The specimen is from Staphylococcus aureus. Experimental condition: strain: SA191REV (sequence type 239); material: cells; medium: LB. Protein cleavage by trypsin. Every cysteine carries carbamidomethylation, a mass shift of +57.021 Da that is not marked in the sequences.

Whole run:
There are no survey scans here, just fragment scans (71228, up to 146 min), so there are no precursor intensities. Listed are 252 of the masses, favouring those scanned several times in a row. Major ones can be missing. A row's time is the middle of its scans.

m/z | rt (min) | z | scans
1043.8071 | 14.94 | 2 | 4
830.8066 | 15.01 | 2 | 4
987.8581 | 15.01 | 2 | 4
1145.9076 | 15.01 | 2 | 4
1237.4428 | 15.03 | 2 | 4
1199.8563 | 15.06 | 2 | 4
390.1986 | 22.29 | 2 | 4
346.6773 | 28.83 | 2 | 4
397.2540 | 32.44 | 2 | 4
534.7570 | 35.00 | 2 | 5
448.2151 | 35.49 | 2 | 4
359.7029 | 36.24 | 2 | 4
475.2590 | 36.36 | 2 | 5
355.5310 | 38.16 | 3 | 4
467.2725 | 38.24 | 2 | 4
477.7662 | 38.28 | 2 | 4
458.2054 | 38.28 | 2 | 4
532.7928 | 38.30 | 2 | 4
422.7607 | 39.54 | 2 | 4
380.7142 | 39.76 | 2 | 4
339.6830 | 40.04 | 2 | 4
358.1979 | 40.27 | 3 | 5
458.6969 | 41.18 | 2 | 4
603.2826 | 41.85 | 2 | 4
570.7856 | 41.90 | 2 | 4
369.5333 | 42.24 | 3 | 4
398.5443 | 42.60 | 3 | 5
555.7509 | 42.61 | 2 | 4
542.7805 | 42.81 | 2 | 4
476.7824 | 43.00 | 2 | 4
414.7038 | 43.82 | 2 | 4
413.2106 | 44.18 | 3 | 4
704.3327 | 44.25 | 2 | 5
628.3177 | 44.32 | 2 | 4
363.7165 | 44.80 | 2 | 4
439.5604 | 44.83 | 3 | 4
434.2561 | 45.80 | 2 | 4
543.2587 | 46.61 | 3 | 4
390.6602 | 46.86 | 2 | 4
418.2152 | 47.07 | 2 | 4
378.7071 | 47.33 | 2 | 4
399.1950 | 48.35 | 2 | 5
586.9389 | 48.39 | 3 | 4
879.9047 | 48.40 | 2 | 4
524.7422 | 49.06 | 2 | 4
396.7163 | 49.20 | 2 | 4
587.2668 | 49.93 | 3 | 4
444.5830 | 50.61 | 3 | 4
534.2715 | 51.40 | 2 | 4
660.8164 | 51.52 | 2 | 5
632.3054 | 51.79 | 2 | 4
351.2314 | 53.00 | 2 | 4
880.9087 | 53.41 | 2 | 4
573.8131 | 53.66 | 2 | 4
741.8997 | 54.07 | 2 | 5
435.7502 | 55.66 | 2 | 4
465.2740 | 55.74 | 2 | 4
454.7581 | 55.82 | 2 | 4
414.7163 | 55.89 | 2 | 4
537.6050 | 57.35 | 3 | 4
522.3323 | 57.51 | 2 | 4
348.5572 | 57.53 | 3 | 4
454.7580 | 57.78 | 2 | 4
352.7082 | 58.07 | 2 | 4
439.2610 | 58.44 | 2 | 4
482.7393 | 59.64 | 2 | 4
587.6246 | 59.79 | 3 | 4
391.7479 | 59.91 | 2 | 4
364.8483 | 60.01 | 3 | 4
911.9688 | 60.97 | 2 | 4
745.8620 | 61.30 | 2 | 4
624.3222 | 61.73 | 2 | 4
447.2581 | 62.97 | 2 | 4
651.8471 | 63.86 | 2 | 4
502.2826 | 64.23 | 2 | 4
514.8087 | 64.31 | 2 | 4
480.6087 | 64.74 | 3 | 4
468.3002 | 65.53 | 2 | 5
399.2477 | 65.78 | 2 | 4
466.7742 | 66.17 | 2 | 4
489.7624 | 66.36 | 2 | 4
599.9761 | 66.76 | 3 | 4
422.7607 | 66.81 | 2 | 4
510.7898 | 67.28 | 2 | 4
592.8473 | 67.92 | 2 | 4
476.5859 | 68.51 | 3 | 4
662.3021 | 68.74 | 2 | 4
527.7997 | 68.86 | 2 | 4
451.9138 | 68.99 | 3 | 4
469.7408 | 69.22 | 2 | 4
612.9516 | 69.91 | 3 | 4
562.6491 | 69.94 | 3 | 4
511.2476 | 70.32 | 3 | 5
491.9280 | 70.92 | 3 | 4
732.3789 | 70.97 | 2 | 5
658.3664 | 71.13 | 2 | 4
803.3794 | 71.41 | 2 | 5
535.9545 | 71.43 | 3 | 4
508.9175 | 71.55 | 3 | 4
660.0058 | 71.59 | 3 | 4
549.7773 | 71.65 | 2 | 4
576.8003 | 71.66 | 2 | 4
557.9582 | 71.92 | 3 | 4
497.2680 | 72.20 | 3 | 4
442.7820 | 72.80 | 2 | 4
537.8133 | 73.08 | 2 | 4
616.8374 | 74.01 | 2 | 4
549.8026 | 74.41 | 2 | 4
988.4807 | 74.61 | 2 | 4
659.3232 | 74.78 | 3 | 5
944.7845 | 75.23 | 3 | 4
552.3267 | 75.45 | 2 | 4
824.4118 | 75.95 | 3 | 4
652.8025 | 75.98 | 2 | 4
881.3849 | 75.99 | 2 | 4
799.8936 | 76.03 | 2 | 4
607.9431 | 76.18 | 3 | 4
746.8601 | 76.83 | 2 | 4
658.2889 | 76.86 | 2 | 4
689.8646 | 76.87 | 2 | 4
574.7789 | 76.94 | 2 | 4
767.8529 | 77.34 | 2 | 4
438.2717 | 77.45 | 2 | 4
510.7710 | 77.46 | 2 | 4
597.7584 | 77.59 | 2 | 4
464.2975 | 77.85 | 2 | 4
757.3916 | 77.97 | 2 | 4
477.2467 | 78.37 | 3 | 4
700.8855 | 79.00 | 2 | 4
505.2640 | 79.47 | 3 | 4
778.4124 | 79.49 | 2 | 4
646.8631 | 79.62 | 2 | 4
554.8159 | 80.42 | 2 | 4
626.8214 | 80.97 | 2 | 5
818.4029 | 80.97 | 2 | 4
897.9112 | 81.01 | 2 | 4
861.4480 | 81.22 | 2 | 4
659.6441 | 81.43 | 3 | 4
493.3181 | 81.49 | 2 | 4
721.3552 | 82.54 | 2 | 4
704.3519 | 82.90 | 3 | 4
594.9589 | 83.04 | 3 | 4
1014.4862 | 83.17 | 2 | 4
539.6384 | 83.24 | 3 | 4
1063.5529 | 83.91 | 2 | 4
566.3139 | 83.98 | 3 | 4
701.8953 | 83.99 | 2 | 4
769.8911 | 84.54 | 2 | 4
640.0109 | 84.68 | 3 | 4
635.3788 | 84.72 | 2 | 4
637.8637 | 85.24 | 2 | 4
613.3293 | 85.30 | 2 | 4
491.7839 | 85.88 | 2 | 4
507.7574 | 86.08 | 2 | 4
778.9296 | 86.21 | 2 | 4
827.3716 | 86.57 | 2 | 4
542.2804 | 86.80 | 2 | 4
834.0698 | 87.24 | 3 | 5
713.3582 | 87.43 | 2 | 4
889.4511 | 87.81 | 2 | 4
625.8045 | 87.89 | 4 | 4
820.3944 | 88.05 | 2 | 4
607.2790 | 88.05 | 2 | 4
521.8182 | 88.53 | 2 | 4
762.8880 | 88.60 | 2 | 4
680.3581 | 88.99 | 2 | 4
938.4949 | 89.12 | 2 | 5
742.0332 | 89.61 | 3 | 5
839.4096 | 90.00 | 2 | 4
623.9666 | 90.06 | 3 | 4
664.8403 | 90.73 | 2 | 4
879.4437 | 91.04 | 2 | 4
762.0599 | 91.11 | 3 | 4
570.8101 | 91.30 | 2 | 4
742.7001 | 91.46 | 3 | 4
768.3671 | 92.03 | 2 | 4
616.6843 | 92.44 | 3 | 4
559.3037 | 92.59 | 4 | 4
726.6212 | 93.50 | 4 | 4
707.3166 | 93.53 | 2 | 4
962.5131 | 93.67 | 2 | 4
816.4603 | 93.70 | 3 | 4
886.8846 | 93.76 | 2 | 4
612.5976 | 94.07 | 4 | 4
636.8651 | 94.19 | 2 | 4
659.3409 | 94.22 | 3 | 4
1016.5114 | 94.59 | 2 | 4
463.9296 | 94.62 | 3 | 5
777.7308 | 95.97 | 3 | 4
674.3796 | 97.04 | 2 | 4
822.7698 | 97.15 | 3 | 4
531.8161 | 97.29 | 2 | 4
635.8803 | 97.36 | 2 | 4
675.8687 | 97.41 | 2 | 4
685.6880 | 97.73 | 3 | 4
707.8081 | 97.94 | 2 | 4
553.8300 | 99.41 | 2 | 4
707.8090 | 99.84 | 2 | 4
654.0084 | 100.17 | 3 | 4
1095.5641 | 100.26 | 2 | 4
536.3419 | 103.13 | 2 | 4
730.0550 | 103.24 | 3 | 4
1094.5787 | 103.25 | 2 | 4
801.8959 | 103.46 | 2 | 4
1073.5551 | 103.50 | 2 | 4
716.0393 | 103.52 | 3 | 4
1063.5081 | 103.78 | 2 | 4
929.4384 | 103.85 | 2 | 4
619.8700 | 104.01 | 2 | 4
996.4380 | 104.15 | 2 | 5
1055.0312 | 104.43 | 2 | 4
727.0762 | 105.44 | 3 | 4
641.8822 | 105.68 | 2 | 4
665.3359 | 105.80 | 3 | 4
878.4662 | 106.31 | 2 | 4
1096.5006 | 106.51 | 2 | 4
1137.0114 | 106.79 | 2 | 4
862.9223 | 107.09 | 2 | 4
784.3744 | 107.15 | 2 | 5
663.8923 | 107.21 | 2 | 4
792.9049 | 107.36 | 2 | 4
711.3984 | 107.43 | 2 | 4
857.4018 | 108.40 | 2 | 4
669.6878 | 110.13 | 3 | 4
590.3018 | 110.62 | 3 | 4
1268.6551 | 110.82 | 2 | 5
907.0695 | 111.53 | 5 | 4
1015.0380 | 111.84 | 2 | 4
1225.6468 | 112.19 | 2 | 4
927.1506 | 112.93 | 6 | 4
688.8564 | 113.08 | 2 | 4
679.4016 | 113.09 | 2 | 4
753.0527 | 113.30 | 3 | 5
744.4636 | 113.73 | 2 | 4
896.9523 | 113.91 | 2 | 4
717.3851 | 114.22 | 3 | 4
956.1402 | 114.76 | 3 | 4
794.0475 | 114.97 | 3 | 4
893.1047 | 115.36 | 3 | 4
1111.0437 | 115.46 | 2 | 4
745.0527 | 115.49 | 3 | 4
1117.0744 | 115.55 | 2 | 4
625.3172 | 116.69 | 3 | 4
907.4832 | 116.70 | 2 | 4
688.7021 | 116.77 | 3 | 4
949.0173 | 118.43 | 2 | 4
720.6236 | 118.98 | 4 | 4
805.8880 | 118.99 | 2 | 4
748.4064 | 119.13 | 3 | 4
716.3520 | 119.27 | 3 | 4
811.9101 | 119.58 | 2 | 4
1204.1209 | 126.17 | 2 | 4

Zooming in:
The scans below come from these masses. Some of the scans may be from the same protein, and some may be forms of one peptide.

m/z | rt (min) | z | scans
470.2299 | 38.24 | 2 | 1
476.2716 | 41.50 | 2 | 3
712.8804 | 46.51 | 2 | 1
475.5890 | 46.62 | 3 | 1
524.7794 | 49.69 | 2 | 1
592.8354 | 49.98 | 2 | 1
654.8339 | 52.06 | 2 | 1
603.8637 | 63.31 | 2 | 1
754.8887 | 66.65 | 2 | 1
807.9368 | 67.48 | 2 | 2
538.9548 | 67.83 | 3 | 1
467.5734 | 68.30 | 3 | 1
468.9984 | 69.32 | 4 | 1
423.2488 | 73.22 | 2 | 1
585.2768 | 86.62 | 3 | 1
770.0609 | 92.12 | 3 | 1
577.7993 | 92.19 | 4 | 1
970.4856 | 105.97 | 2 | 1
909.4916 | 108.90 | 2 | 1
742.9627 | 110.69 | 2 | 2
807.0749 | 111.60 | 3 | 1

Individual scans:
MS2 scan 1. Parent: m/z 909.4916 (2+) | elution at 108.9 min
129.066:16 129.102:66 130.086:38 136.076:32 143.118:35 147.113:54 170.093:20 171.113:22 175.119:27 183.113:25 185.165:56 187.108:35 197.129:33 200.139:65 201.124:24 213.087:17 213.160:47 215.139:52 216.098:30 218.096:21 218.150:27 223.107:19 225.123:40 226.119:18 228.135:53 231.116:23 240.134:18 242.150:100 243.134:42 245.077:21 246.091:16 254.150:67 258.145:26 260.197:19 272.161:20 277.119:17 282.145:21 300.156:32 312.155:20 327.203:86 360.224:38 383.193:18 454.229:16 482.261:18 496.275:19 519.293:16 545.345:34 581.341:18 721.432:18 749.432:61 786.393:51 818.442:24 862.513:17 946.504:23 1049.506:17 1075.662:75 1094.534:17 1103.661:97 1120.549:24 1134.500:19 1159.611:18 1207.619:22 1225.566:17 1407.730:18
Assigned peaks: 129.10 is y1-18, 130.09 is y1-17, 147.11 is y1, 185.17 is a2, 213.16 is b2, 260.20 is y2, 327.20 is b3, 545.35 is y4
Ranked matches: {"VINIFETGANDVWVIK": "90%"}
From: Ribosome maturation factor RimM (rimM, P66655)
Apparently also in the isolation window: EIGISLLEEDKIDFAK, 2+, precursor 910.49. Ions: 218.15 is y2, 243.13 is b2, 300.16 is b3, 1094.53 is y9, 1207.62 is y10, 1407.73 is y12

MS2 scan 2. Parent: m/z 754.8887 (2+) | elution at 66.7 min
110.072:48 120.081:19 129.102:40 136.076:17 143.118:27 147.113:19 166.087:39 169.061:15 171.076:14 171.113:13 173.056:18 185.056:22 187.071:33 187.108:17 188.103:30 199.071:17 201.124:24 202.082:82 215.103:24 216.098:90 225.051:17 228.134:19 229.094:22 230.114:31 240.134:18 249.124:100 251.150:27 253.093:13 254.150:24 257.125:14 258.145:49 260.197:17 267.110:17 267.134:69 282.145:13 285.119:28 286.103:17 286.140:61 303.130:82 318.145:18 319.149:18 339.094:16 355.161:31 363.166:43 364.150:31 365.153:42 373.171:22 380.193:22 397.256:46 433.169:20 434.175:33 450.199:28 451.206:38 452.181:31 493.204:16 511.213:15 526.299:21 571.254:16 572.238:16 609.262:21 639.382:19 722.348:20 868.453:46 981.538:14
Assigned peaks: 110.07 is immonium H, 129.10 is y1-18, 147.11 is y1, 169.06 is b2-18, 187.07 is b2, 260.20 is y2, 282.15 is b3-18, 397.26 is y3, 511.21 is b5-17, 526.30 is y4, 639.38 is y5, 868.45 is y7, 981.54 is y8
Ranked matches: {"EGINNINDIEHLK": "99%"}
From: Ribosome maturation factor RimM (rimM, P66655)

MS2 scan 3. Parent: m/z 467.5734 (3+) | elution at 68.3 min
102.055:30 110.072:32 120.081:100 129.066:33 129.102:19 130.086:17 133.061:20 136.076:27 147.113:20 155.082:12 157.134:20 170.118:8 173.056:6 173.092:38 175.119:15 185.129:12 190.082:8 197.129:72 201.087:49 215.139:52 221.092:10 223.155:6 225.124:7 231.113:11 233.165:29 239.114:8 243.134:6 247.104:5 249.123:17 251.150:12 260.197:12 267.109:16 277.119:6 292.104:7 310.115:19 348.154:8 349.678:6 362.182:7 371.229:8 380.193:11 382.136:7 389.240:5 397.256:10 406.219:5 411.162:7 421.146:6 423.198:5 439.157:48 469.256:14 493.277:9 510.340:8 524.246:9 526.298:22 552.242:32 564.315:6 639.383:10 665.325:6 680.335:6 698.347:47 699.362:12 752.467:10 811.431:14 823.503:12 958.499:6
Assigned peaks: 102.06 is a1, 110.07 is immonium H, 120.08 is immonium F, 129.10 is y1-18, 130.09 is y1-17, 147.11 is y1, 215.14 is a2, 225.12 is b2-18, 243.13 is b2, 260.20 is y2, 310.12 is GDH internal, 348.15 is AEF internal, 349.68 is y6^2, 362.18 is HEI-18 internal, 371.23 is y3-18, 380.19 is HEI internal, 382.14 is DHE internal, 389.24 is y3, 406.22 is y7^2, 423.20 is IGDH internal, 439.16 is GDHE internal, 526.30 is y4, 680.34 is y6-18, 698.35 is y6, 811.43 is y7, 958.50 is y8
Ranked matches: {"EIAEFIGDHEIK": "99%"}
From: DegV domain-containing protein SAV1425 (SAV1425, P67370)

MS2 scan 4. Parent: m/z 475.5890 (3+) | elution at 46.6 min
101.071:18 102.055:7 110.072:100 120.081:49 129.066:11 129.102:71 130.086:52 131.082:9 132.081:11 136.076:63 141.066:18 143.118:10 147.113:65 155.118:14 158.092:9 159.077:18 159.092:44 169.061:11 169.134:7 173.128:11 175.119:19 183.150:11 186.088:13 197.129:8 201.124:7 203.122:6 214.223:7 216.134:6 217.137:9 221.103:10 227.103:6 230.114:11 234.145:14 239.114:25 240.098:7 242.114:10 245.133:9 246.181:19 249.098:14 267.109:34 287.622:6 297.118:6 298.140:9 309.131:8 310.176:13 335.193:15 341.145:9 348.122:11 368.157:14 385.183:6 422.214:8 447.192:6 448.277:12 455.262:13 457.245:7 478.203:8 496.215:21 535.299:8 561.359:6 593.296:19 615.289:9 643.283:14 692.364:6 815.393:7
Assigned peaks: 101.07 is immonium Q, 102.06 is immonium E, 110.07 is immonium H, 129.10 is y1-18, 130.09 is y1-17, 147.11 is y1, 158.09 is a2, 169.06 is b2-17, 186.09 is b2, 216.13 is y2-18, 234.15 is y2, 297.12 is b3-18, 309.13 is GNH internal, 335.19 is y3, 422.21 is LGNH internal, 448.28 is y4, 561.36 is y5
Ranked matches: {"ANEQLGNHIITSK": "99%"}
From: cysteine desulfurase (E1948_03610, A0AAE2ZW58)

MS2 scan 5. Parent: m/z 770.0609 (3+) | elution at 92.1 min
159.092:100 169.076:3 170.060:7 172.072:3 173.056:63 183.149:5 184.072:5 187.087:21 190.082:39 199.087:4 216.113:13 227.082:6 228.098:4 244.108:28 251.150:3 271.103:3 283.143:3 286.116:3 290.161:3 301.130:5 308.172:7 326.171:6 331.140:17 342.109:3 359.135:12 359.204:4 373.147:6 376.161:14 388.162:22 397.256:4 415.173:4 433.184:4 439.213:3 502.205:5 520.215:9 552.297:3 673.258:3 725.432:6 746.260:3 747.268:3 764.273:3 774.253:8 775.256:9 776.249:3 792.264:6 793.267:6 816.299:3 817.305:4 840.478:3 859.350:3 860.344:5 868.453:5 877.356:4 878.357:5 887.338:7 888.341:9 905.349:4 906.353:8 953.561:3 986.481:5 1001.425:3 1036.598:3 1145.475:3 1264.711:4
Compared with scan 2, this peptide measures about 799.40 Da heavier. Recurring here: that scan's y3 and y7. Shifted by that mass: scan 2's b2 to 986.48 (b9 here).
Assigned peaks: 290.16 is b3-18, 308.17 is b3, 397.26 is y3, 439.21 is b4, 552.30 is b5, 868.45 is y7, 986.48 is b9
Ranked matches: {"GLHMLTFEGINNINDIEHLK": "90%"}
From: Ribosome maturation factor RimM (rimM, P66655)

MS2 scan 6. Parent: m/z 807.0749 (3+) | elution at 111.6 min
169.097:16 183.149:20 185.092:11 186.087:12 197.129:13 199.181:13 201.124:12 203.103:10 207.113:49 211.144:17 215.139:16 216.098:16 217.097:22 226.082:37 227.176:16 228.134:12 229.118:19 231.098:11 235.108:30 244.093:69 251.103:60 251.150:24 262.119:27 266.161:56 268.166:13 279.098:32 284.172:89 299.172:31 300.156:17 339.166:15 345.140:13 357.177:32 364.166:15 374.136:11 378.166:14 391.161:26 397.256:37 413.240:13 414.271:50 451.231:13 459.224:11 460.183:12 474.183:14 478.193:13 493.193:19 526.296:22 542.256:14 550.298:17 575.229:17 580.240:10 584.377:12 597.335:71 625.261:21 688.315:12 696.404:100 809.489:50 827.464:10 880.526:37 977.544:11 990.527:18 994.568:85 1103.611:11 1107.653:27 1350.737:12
Assigned peaks: 185.09 is TT-18 internal, 186.09 is NA internal, 197.13 is LT-18 internal, 203.10 is TT internal, 207.11 is a2, 215.14 is LT internal, 216.10 is NE-28 internal, 217.10 is b2-18, 226.08 is NE-18 internal, 228.13 is IN internal, 231.10 is TE internal, 235.11 is b2, 244.09 is NE internal, 251.15 is IH internal, 262.12 is FN internal, 266.16 is y2-18, 284.17 is y2, 299.17 is y5^2, 300.16 is VAE internal, 339.17 is NEL-18 internal, 345.14 is TEN internal, 357.18 is NEL internal, 364.17 is b3-18, 391.16 is FNE internal, 397.26 is y3, 413.24 is IVAE internal, 451.23 is AEIH internal, 474.18 is TENE internal, 478.19 is SFNE internal, 526.30 is y4, 597.34 is y5, 625.26 is b5, 696.40 is y6, 809.49 is y7, 880.53 is y8, 977.54 is y9-17, 994.57 is y9, 1107.65 is y10, 1350.74 is y12
Ranked matches: {"FSFNELTTENEINAIVAEIHK": "99%"}
From: cysteine desulfurase (E1948_03610, A0AAE2ZW58)
Apparently also in the isolation window: DYVDIVEIGTPIIYNEGLPAVK, 3+, precursor 806.77. Ions: 279.10 is b2, 378.17 is b3, 414.27 is y4, 493.19 is b4, 584.38 is y6, 827.46 is y8, 990.53 is y9, 1103.61 is y10

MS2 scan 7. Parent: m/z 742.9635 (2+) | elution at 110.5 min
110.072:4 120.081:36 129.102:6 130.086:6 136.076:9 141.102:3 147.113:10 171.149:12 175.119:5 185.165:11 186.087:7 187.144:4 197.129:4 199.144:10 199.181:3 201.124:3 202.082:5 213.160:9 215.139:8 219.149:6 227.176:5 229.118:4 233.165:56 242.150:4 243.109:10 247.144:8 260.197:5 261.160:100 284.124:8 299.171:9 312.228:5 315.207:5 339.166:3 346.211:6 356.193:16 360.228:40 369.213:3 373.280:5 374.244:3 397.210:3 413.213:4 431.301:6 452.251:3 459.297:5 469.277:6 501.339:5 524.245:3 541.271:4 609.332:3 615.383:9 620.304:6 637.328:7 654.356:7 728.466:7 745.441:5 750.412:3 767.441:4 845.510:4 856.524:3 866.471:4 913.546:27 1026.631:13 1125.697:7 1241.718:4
Assigned peaks: 120.08 is immonium F, 129.10 is y1-18, 130.09 is y1-17, 147.11 is y1, 171.15 is VV-28 internal, 185.17 is VI-28 internal, 186.09 is GQ internal, 199.14 is VV internal, 199.18 is LI-28 internal, 213.16 is VI internal, 219.15 is FV-28 internal, 227.18 is LI internal, 233.17 is a2, 242.15 is QL internal, 243.11 is NQ internal, 247.14 is FV internal, 260.20 is y2, 261.16 is b2, 299.17 is IGQ internal, 312.23 is VVI internal, 346.21 is FVV internal, 356.19 is QLN internal, 360.23 is b3, 373.28 is y3, 413.21 is GQLN internal, 431.30 is a4, 459.30 is b4, 469.28 is LNQL internal, 501.34 is y4, 615.38 is y5, 728.47 is y6, 856.52 is y7, 913.55 is y8, 1026.63 is y9, 1125.70 is y10
Ranked matches: {"LFVVIGQLNQLIK": "99%"}
From: DegV domain-containing protein SAV1425 (SAV1425, P67370)

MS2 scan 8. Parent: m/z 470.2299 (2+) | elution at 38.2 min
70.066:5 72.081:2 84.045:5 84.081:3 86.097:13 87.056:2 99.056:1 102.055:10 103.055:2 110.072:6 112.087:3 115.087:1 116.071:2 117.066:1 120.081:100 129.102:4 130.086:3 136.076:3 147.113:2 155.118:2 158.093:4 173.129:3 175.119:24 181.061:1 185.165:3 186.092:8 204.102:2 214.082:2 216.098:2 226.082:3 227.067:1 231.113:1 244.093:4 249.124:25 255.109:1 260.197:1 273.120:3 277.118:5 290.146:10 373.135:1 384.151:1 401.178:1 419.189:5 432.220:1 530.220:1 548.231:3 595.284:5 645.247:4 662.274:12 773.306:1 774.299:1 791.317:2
Assigned peaks: 84.05 is immonium E-18, 86.10 is immonium L/I, 102.06 is immonium E, 112.09 is immonium R-17, 117.07 is a2, 136.08 is immonium Y, 158.09 is y1-17, 175.12 is y1, 214.08 is b3-18, 432.22 is y3, 595.28 is y4
Ranked matches: {"GSSIYQER": "90%"}
From: Ribosome maturation factor RimM (rimM, P66655)

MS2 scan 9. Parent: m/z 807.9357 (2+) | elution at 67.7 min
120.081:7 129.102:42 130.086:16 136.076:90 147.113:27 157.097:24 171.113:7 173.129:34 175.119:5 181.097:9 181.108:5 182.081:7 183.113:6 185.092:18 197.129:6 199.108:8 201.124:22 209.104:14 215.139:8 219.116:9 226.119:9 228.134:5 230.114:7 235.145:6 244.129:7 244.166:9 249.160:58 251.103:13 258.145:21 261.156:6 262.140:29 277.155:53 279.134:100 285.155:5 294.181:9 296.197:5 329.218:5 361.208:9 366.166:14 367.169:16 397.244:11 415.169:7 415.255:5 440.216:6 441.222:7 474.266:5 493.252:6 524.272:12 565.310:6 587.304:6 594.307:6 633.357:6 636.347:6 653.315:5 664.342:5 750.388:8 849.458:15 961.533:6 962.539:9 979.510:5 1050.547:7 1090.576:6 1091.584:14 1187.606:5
Assigned peaks: 129.10 is y1-18, 130.09 is y1-17, 136.08 is immonium Y, 147.11 is y1, 173.13 is a2, 183.11 is b2-18, 201.12 is b2, 228.13 is GVA internal, 244.13 is y2-18, 258.15 is b3, 262.14 is y2, 285.16 is ANV internal, 361.21 is y3, 524.27 is y4, 565.31 is b6, 594.31 is y10^2, 636.35 is b7, 653.32 is y5, 750.39 is b8, 849.46 is b9, 962.54 is b10, 979.51 is y8, 1050.55 is y9, 1091.58 is b11, 1187.61 is y10
Ranked matches: {"SIGVAHANVIEYVDK": "90%"}
From: DegV domain-containing protein SAV1425 (SAV1425, P67370)

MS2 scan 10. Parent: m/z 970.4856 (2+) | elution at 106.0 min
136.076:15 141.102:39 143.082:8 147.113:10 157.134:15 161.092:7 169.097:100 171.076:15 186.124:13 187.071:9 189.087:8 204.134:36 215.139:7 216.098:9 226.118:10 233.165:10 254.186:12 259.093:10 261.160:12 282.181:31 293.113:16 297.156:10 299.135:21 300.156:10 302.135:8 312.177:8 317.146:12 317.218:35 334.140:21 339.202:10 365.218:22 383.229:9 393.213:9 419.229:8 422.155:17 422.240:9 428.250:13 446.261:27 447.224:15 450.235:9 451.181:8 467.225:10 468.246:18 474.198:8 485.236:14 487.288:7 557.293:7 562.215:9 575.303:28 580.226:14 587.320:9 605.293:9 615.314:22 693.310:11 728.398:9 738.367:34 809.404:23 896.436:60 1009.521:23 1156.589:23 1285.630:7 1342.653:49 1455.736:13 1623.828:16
Assigned peaks: 136.08 is immonium Y, 141.10 is PA-28 internal, 147.11 is y1, 161.09 is a2, 169.10 is PA internal, 171.08 is b2-18, 186.12 is y2-18, 187.07 is GE internal, 189.09 is b2, 204.13 is y2, 216.10 is SQ internal, 226.12 is QP internal, 233.17 is FI-28 internal, 259.09 is EE internal, 261.16 is FI internal, 282.18 is PAI internal, 293.11 is YE internal, 297.16 is QPA internal, 299.14 is b3-18, 300.16 is IGE internal, 317.15 is b3, 317.22 is y3, 334.14 is GEF internal, 339.20 is PAIG internal, 419.23 is FISA internal, 422.16 is YEE internal, 428.25 is y4-18, 446.26 is y4, 447.22 is IGEF internal, 451.18 is SAYE internal, 467.23 is b5-18, 468.25 is PAIGE internal, 485.24 is b5, 557.29 is y5-18, 575.30 is y5, 615.31 is PAIGEF internal, 738.37 is y6, 809.40 is y7, 896.44 is y8, 1009.52 is y9, 1156.59 is y10, 1285.63 is y11, 1342.65 is y12, 1455.74 is y13, 1623.83 is y15
Ranked matches: {"TSQPAIGEFISAYEELGK": "99%"}
From: DegV domain-containing protein SAV1425 (SAV1425, P67370)

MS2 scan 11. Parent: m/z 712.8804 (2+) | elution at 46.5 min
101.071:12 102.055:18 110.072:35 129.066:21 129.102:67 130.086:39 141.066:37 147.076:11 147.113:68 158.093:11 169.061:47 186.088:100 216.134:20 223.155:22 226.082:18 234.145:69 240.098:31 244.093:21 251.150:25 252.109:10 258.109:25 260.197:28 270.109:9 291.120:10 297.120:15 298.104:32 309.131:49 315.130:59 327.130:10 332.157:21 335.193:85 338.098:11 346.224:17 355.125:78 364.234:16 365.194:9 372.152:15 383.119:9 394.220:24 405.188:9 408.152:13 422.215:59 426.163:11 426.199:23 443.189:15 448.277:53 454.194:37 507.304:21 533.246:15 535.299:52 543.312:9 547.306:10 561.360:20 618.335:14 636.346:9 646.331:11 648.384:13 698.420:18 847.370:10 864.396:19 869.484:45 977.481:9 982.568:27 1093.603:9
The same neutral mass as scan 4, at another charge and at about the same time. The peaks in common include that scan's b2, y1, y2, y3, y4 and y5.
Assigned peaks: 101.07 is immonium Q, 102.06 is immonium E, 110.07 is immonium H, 129.10 is y1-18, 130.09 is y1-17, 147.11 is y1, 158.09 is a2, 169.06 is b2-17, 186.09 is b2, 216.13 is y2-18, 223.16 is HI-28 internal, 226.08 is NE-18 internal, 234.15 is y2, 240.10 is EQ-18 internal, 244.09 is NE internal, 251.15 is HI internal, 252.11 is NH internal, 258.11 is EQ internal, 297.12 is b3-18, 298.10 is b3-17, 309.13 is GNH internal, 315.13 is b3, 335.19 is y3, 364.23 is HII internal, 365.19 is NHI internal, 372.15 is NEQ internal, 422.22 is LGNH internal, 426.16 is b4-17, 443.19 is b4, 448.28 is y4, 547.31 is y10-17^2, 561.36 is y5, 698.42 is y6, 847.37 is b8-17, 864.40 is b8, 869.48 is y8, 977.48 is b9, 982.57 is y9, 1093.60 is y10-17
Ranked matches: {"ANEQLGNHIITSK": "99%"}
From: cysteine desulfurase (E1948_03610, A0AAE2ZW58)

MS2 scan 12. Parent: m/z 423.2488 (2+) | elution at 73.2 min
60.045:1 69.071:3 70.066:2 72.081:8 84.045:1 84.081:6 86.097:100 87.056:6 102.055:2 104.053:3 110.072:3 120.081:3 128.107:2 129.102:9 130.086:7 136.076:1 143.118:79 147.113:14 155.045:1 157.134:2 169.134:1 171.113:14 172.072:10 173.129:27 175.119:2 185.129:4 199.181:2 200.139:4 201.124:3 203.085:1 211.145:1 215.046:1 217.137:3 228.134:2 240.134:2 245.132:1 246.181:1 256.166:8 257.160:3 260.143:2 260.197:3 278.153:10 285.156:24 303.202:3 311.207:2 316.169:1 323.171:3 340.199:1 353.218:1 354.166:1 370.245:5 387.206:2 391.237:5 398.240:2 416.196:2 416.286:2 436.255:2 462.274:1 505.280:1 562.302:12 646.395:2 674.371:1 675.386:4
Assigned peaks: 84.08 is immonium K-17, 86.10 is immonium L/I, 87.06 is immonium N, 104.05 is immonium M, 129.10 is y1-18, 130.09 is y1-17, 143.12 is a2, 147.11 is y1, 171.11 is b2, 172.07 is GN internal, 200.14 is NL-28 internal, 217.14 is LM-28 internal, 228.13 is NL internal, 245.13 is LM internal, 260.14 is y2-18, 278.15 is y2, 285.16 is IGN internal, 391.24 is y3, 398.24 is LIGN internal, 416.20 is GNLM internal, 505.28 is y4, 562.30 is y5, 675.39 is y6
Ranked matches: {"GLIGNLMK": "99%"}
From: DegV domain-containing protein SAV1425 (SAV1425, P67370)

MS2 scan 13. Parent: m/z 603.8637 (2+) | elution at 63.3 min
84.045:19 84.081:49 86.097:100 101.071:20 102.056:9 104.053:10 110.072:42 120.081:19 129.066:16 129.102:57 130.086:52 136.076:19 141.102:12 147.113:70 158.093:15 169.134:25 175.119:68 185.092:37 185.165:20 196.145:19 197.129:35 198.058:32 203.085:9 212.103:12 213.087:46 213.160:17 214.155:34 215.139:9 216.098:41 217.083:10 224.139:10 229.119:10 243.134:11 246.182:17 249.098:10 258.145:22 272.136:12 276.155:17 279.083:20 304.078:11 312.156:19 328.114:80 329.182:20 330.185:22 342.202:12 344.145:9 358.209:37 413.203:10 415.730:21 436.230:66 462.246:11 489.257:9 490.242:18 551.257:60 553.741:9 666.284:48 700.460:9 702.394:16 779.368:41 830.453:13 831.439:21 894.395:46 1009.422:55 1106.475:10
Assigned peaks: 84.05 is immonium E-18, 84.08 is immonium K-17, 86.10 is immonium L/I, 101.07 is a1, 102.06 is immonium E, 110.07 is immonium H, 129.10 is y1-18, 130.09 is y1-17, 147.11 is y1, 214.16 is a2, 224.14 is b2-18, 246.18 is y2, 342.20 is LVE internal, 415.73 is b7-18^2, 489.26 is b4-18, 490.24 is b4-17, 700.46 is y6, 702.39 is b6-17, 830.45 is b7-18, 831.44 is b7-17
Ranked matches: {"QIQHLVELVK": "75%"}
From: DegV domain-containing protein SAV1425 (SAV1425, P67370), if the peptide is right

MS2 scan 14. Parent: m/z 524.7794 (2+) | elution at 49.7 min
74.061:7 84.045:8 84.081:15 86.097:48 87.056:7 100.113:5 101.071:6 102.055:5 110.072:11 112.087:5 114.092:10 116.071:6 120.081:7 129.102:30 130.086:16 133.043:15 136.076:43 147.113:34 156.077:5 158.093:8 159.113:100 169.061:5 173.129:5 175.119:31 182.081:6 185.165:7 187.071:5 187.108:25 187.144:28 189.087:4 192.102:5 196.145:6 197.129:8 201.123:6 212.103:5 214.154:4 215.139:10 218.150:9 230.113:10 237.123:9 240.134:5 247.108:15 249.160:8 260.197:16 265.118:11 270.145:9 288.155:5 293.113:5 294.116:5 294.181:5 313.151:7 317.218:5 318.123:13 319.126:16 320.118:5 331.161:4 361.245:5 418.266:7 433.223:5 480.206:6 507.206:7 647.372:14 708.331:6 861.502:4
Assigned peaks: 74.06 is immonium T, 84.05 is immonium E-18, 84.08 is immonium K-17, 86.10 is immonium L/I, 102.06 is a1, 129.10 is y1-18, 130.09 is y1-17, 147.11 is y1, 169.06 is b2-18, 187.07 is b2
Ranked matches: {"EGVSTSEIVK": "60%"}
From: DegV domain-containing protein SAV1425 (SAV1425, P67370), if the peptide is right
Apparently also in the isolation window: SVTLTQTVAK, 2+, precursor 524.31. Ions: 187.11 is b2, 218.15 is y2, 288.16 is b3, 317.22 is y3, 418.27 is y4, 647.37 is y6, 861.50 is y8

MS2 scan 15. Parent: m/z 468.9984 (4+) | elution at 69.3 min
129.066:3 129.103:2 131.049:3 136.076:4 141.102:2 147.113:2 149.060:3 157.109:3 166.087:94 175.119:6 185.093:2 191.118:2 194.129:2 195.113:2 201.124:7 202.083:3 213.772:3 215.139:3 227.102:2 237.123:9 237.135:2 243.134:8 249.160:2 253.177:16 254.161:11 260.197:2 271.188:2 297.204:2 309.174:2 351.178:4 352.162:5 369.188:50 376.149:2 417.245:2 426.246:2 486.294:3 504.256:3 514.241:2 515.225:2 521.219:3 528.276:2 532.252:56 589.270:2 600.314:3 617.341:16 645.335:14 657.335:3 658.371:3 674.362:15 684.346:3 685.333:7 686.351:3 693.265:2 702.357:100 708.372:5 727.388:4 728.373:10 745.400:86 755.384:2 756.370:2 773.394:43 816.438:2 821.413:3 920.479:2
Assigned peaks: 157.11 is y1-18, 175.12 is y1, 215.14 is a2, 243.13 is b2, 417.25 is y3, 528.28 is y4-17, 600.31 is b10^2, 685.33 is b6-18, 816.44 is b7, 821.41 is y6, 920.48 is y7
Ranked matches: {"IEHHSVLHVFEQLER": "90%"}
From: cysteine desulfurase (E1948_03610, A0AAE2ZW58)

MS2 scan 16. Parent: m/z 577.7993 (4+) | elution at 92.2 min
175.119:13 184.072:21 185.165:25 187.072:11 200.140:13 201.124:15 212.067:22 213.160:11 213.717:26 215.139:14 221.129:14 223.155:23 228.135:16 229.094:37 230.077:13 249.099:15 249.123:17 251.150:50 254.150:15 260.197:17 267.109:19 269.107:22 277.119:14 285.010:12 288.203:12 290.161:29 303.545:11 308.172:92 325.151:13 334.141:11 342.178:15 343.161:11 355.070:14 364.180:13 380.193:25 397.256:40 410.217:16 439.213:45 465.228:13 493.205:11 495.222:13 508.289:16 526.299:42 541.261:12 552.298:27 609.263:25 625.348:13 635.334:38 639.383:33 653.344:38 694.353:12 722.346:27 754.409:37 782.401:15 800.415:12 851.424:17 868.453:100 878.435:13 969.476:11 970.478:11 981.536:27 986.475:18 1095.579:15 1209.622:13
Same neutral mass as scan 5, at another charge and at about the same time. Shared peaks include that scan's b3, b4, b5, b9, y3 and y7.
Assigned peaks: 187.07 is EG internal, 200.14 is IN-28 internal, 215.14 is LT internal, 221.13 is TF-28 internal, 223.16 is LH-28 internal, 228.14 is IN internal, 229.09 is NN internal, 230.08 is ND internal, 249.10 is EH-18 internal, 249.12 is TF internal, 251.15 is LH internal, 260.20 is y2, 267.11 is EH internal, 269.11 is HM internal, 277.12 is FE internal, 290.16 is b3-18, 308.17 is b3, 334.14 is FEG internal, 342.18 is INN internal, 343.16 is IND internal, 380.19 is IEH internal, 397.26 is y3, 439.21 is b4, 465.23 is b8^2, 495.22 is DIEH internal, 508.29 is y4-18, 526.30 is y4, 552.30 is b5, 625.35 is a6, 635.33 is b6-18, 639.38 is y5, 653.34 is b6, 754.41 is y6, 782.40 is b7-18, 800.42 is b7, 851.42 is y7-17, 868.45 is y7, 981.54 is y8, 986.48 is b9, 1095.58 is y9, 1209.62 is y10
Ranked matches: {"GLHMLTFEGINNINDIEHLK": "99%"}
From: Ribosome maturation factor RimM (rimM, P66655)

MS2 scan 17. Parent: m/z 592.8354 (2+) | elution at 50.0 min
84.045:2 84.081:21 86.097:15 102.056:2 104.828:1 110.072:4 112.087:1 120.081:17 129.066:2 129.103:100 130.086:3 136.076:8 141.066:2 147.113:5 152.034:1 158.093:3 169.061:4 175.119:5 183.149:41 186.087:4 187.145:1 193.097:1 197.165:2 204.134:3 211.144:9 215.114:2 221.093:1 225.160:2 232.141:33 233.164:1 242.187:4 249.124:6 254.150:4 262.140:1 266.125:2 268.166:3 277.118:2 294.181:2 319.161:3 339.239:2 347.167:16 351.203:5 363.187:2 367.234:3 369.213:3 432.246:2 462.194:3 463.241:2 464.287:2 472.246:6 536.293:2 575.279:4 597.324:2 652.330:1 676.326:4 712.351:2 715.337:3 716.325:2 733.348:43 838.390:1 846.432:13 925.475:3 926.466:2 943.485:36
Assigned peaks: 84.08 is immonium K-17, 86.10 is immonium L/I, 112.09 is immonium R-17, 158.09 is y1-17, 175.12 is y1, 183.15 is PI-28 internal, 211.14 is PI internal, 215.11 is y2-17, 225.16 is b2-17, 232.14 is y2, 242.19 is b2, 268.17 is PIG internal, 339.24 is b3, 347.17 is y3, 369.21 is PIGT internal, 462.19 is y4, 463.24 is y9-18^2, 472.25 is y9^2, 536.29 is y10^2, 575.28 is y5, 597.32 is PIGTLD internal, 676.33 is y6, 715.34 is y7-18, 716.33 is y7-17, 733.35 is y7, 846.43 is y8, 925.48 is y9-18, 926.47 is y9-17, 943.49 is y9
Ranked matches: {"IKPIGTLDDGR": "99%"}
From: DegV domain-containing protein SAV1425 (SAV1425, P67370)
Apparently also in the isolation window: GQYGEGYIDGK, 2+, precursor 593.77. Ions: 147.11 is y1, 186.09 is b2, 204.13 is y2, 319.16 is y3, 432.25 is y4, 652.33 is y6, 838.39 is y8

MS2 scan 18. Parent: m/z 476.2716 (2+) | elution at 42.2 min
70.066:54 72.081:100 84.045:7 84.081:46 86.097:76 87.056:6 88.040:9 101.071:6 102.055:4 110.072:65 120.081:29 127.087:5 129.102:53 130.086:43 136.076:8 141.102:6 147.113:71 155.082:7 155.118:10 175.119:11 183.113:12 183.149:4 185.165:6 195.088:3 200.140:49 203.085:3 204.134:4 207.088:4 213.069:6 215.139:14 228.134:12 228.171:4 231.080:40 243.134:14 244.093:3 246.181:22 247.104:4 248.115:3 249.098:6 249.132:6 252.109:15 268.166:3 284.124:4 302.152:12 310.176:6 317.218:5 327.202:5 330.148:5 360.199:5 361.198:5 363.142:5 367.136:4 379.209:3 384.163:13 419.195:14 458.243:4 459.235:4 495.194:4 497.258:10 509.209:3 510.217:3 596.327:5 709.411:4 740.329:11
Assigned peaks: 72.08 is immonium V, 84.05 is immonium E-18, 86.10 is immonium L/I, 87.06 is immonium N, 102.06 is immonium E, 110.07 is immonium H, 175.12 is y1, 215.14 is a2, 243.13 is b2, 249.13 is y4^2, 360.20 is y3, 497.26 is y4, 596.33 is y5, 709.41 is y6
Ranked matches: {"LELVHNAR": "98%"}
From: DegV domain-containing protein SAV1425 (SAV1425, P67370)

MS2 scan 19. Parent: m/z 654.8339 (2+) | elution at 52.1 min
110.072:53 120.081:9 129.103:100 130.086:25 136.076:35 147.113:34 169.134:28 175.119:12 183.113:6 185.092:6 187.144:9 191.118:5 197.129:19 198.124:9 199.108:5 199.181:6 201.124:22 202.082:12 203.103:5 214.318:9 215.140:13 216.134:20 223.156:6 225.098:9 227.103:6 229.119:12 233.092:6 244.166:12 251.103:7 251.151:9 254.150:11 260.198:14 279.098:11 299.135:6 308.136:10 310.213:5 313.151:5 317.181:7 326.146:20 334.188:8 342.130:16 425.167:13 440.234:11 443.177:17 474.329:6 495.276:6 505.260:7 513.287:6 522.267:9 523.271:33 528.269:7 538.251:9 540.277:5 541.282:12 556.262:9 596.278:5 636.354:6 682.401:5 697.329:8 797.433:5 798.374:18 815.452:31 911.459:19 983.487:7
Assigned peaks: 129.10 is y1-18, 130.09 is y1-17, 136.08 is immonium Y, 147.11 is y1, 251.10 is a2, 260.20 is y2, 279.10 is b2, 474.33 is y4, 815.45 is y7
Ranked matches: {"YDSKPEDTILK": "90%"}
From: Exported protein (SAMEA4552975_02374, A0AAN1ZRK7)

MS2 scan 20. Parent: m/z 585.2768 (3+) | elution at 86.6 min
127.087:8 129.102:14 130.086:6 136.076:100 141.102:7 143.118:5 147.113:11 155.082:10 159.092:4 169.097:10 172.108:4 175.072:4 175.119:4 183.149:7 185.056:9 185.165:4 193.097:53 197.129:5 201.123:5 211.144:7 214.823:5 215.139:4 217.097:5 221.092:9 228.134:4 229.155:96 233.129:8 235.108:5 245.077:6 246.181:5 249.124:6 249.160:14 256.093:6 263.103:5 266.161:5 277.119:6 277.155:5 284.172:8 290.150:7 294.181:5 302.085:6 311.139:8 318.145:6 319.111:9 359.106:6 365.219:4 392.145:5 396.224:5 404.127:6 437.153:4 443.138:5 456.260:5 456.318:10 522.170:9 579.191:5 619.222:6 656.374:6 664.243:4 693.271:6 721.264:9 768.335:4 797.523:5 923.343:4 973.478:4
Assigned peaks: 129.10 is y1-18, 130.09 is y1-17, 147.11 is y1, 235.11 is a2, 263.10 is b2, 266.16 is y2-18, 284.17 is y2, 392.15 is b3, 456.26 is y4, 656.37 is y6, 973.48 is y9
Ranked matches: {"FDEFEIDAMSITAHK": "90%"}
From: cysteine desulfurase (E1948_03610, A0AAE2ZW58)

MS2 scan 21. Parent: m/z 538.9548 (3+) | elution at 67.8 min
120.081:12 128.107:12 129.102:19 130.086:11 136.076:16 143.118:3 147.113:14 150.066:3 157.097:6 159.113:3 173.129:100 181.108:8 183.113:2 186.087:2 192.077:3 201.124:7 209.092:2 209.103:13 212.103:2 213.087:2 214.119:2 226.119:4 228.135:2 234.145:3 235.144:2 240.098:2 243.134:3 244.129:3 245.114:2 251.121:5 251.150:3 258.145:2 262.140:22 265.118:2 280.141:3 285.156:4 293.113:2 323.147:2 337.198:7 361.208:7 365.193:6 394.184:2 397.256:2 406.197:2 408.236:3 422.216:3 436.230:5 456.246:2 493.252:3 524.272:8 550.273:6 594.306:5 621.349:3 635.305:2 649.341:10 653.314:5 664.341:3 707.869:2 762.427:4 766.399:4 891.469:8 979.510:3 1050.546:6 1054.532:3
Same neutral mass as scan 9, at another charge and at about the same time. The peaks in common include that scan's y1, y2, y3, y4, y5, y8, y9 and y10^2.
Assigned peaks: 129.10 is y1-18, 130.09 is y1-17, 136.08 is immonium Y, 147.11 is y1, 157.10 is GV internal, 173.13 is a2, 181.11 is y3^2, 183.11 is b2-18, 186.09 is AN internal, 201.12 is b2, 209.10 is AH internal, 214.12 is NV internal, 228.14 is GVA internal, 243.13 is IE internal, 244.13 is y2-18, 245.11 is y2-17, 258.15 is b3, 262.14 is y2, 265.12 is EY-28 internal, 280.14 is AHA internal, 285.16 is ANV internal, 293.11 is EY internal, 323.15 is HAN internal, 361.21 is y3, 365.19 is GVAH internal, 394.18 is AHAN internal, 406.20 is IEY internal, 422.22 is HANV internal, 456.25 is NVIE internal, 524.27 is y4, 594.31 is y10^2, 635.31 is y5-18, 653.31 is y5, 707.87 is y13^2, 766.40 is y6, 979.51 is y8, 1050.55 is y9
Ranked matches: {"SIGVAHANVIEYVDK": "99%"}
From: DegV domain-containing protein SAV1425 (SAV1425, P67370)

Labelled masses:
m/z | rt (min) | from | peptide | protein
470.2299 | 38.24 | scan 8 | GSSIYQER | rimM
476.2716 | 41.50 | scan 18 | LELVHNAR | SAV1425
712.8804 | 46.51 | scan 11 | ANEQLGNHIITSK | cysteine desulfurase (A0AAE2ZW58)
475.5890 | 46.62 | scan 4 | ANEQLGNHIITSK | cysteine desulfurase (A0AAE2ZW58)
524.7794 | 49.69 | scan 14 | EGVSTSEIVK (uncertain) | SAV1425, if the peptide is right
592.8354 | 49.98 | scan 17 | IKPIGTLDDGR | SAV1425
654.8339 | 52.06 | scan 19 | YDSKPEDTILK | Exported protein (A0AAN1ZRK7)
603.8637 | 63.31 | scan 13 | QIQHLVELVK (uncertain) | SAV1425, if the peptide is right
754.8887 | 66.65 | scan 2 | EGINNINDIEHLK | rimM
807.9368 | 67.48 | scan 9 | SIGVAHANVIEYVDK | SAV1425
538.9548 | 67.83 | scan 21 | SIGVAHANVIEYVDK | SAV1425
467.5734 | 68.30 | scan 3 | EIAEFIGDHEIK | SAV1425
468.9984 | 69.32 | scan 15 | IEHHSVLHVFEQLER | cysteine desulfurase (A0AAE2ZW58)
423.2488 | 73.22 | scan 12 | GLIGNLMK | SAV1425
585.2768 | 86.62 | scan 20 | FDEFEIDAMSITAHK | cysteine desulfurase (A0AAE2ZW58)
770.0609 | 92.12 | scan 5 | GLHMLTFEGINNINDIEHLK | rimM
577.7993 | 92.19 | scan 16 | GLHMLTFEGINNINDIEHLK | rimM
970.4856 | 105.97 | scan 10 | TSQPAIGEFISAYEELGK | SAV1425
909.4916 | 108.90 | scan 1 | VINIFETGANDVWVIK | rimM
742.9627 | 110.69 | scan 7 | LFVVIGQLNQLIK | SAV1425
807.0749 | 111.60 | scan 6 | FSFNELTTENEINAIVAEIHK | cysteine desulfurase (A0AAE2ZW58)

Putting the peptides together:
- Scans 1, 2, 5, 8 and 16: 4 peptides of Ribosome maturation factor RimM (rimM, P66655). These scans cover residues 58-85 and 118-133 of its 167 residues.
- Scans 3, 7, 9, 10, 12, 17, 18 and 21: 7 peptides of DegV domain-containing protein SAV1425 (SAV1425, P67370). These scans cover residues 61-78, 155-167, 176-202 and 214-240 of its 279 residues. Scans 13 and 14 may belong here too.
- Scans 4, 6, 11, 15 and 20: 4 peptides of cysteine desulfurase (E1948_03610, A0AAE2ZW58). These scans cover residues 84-111, 187-201 and 351-371 of its 380 residues.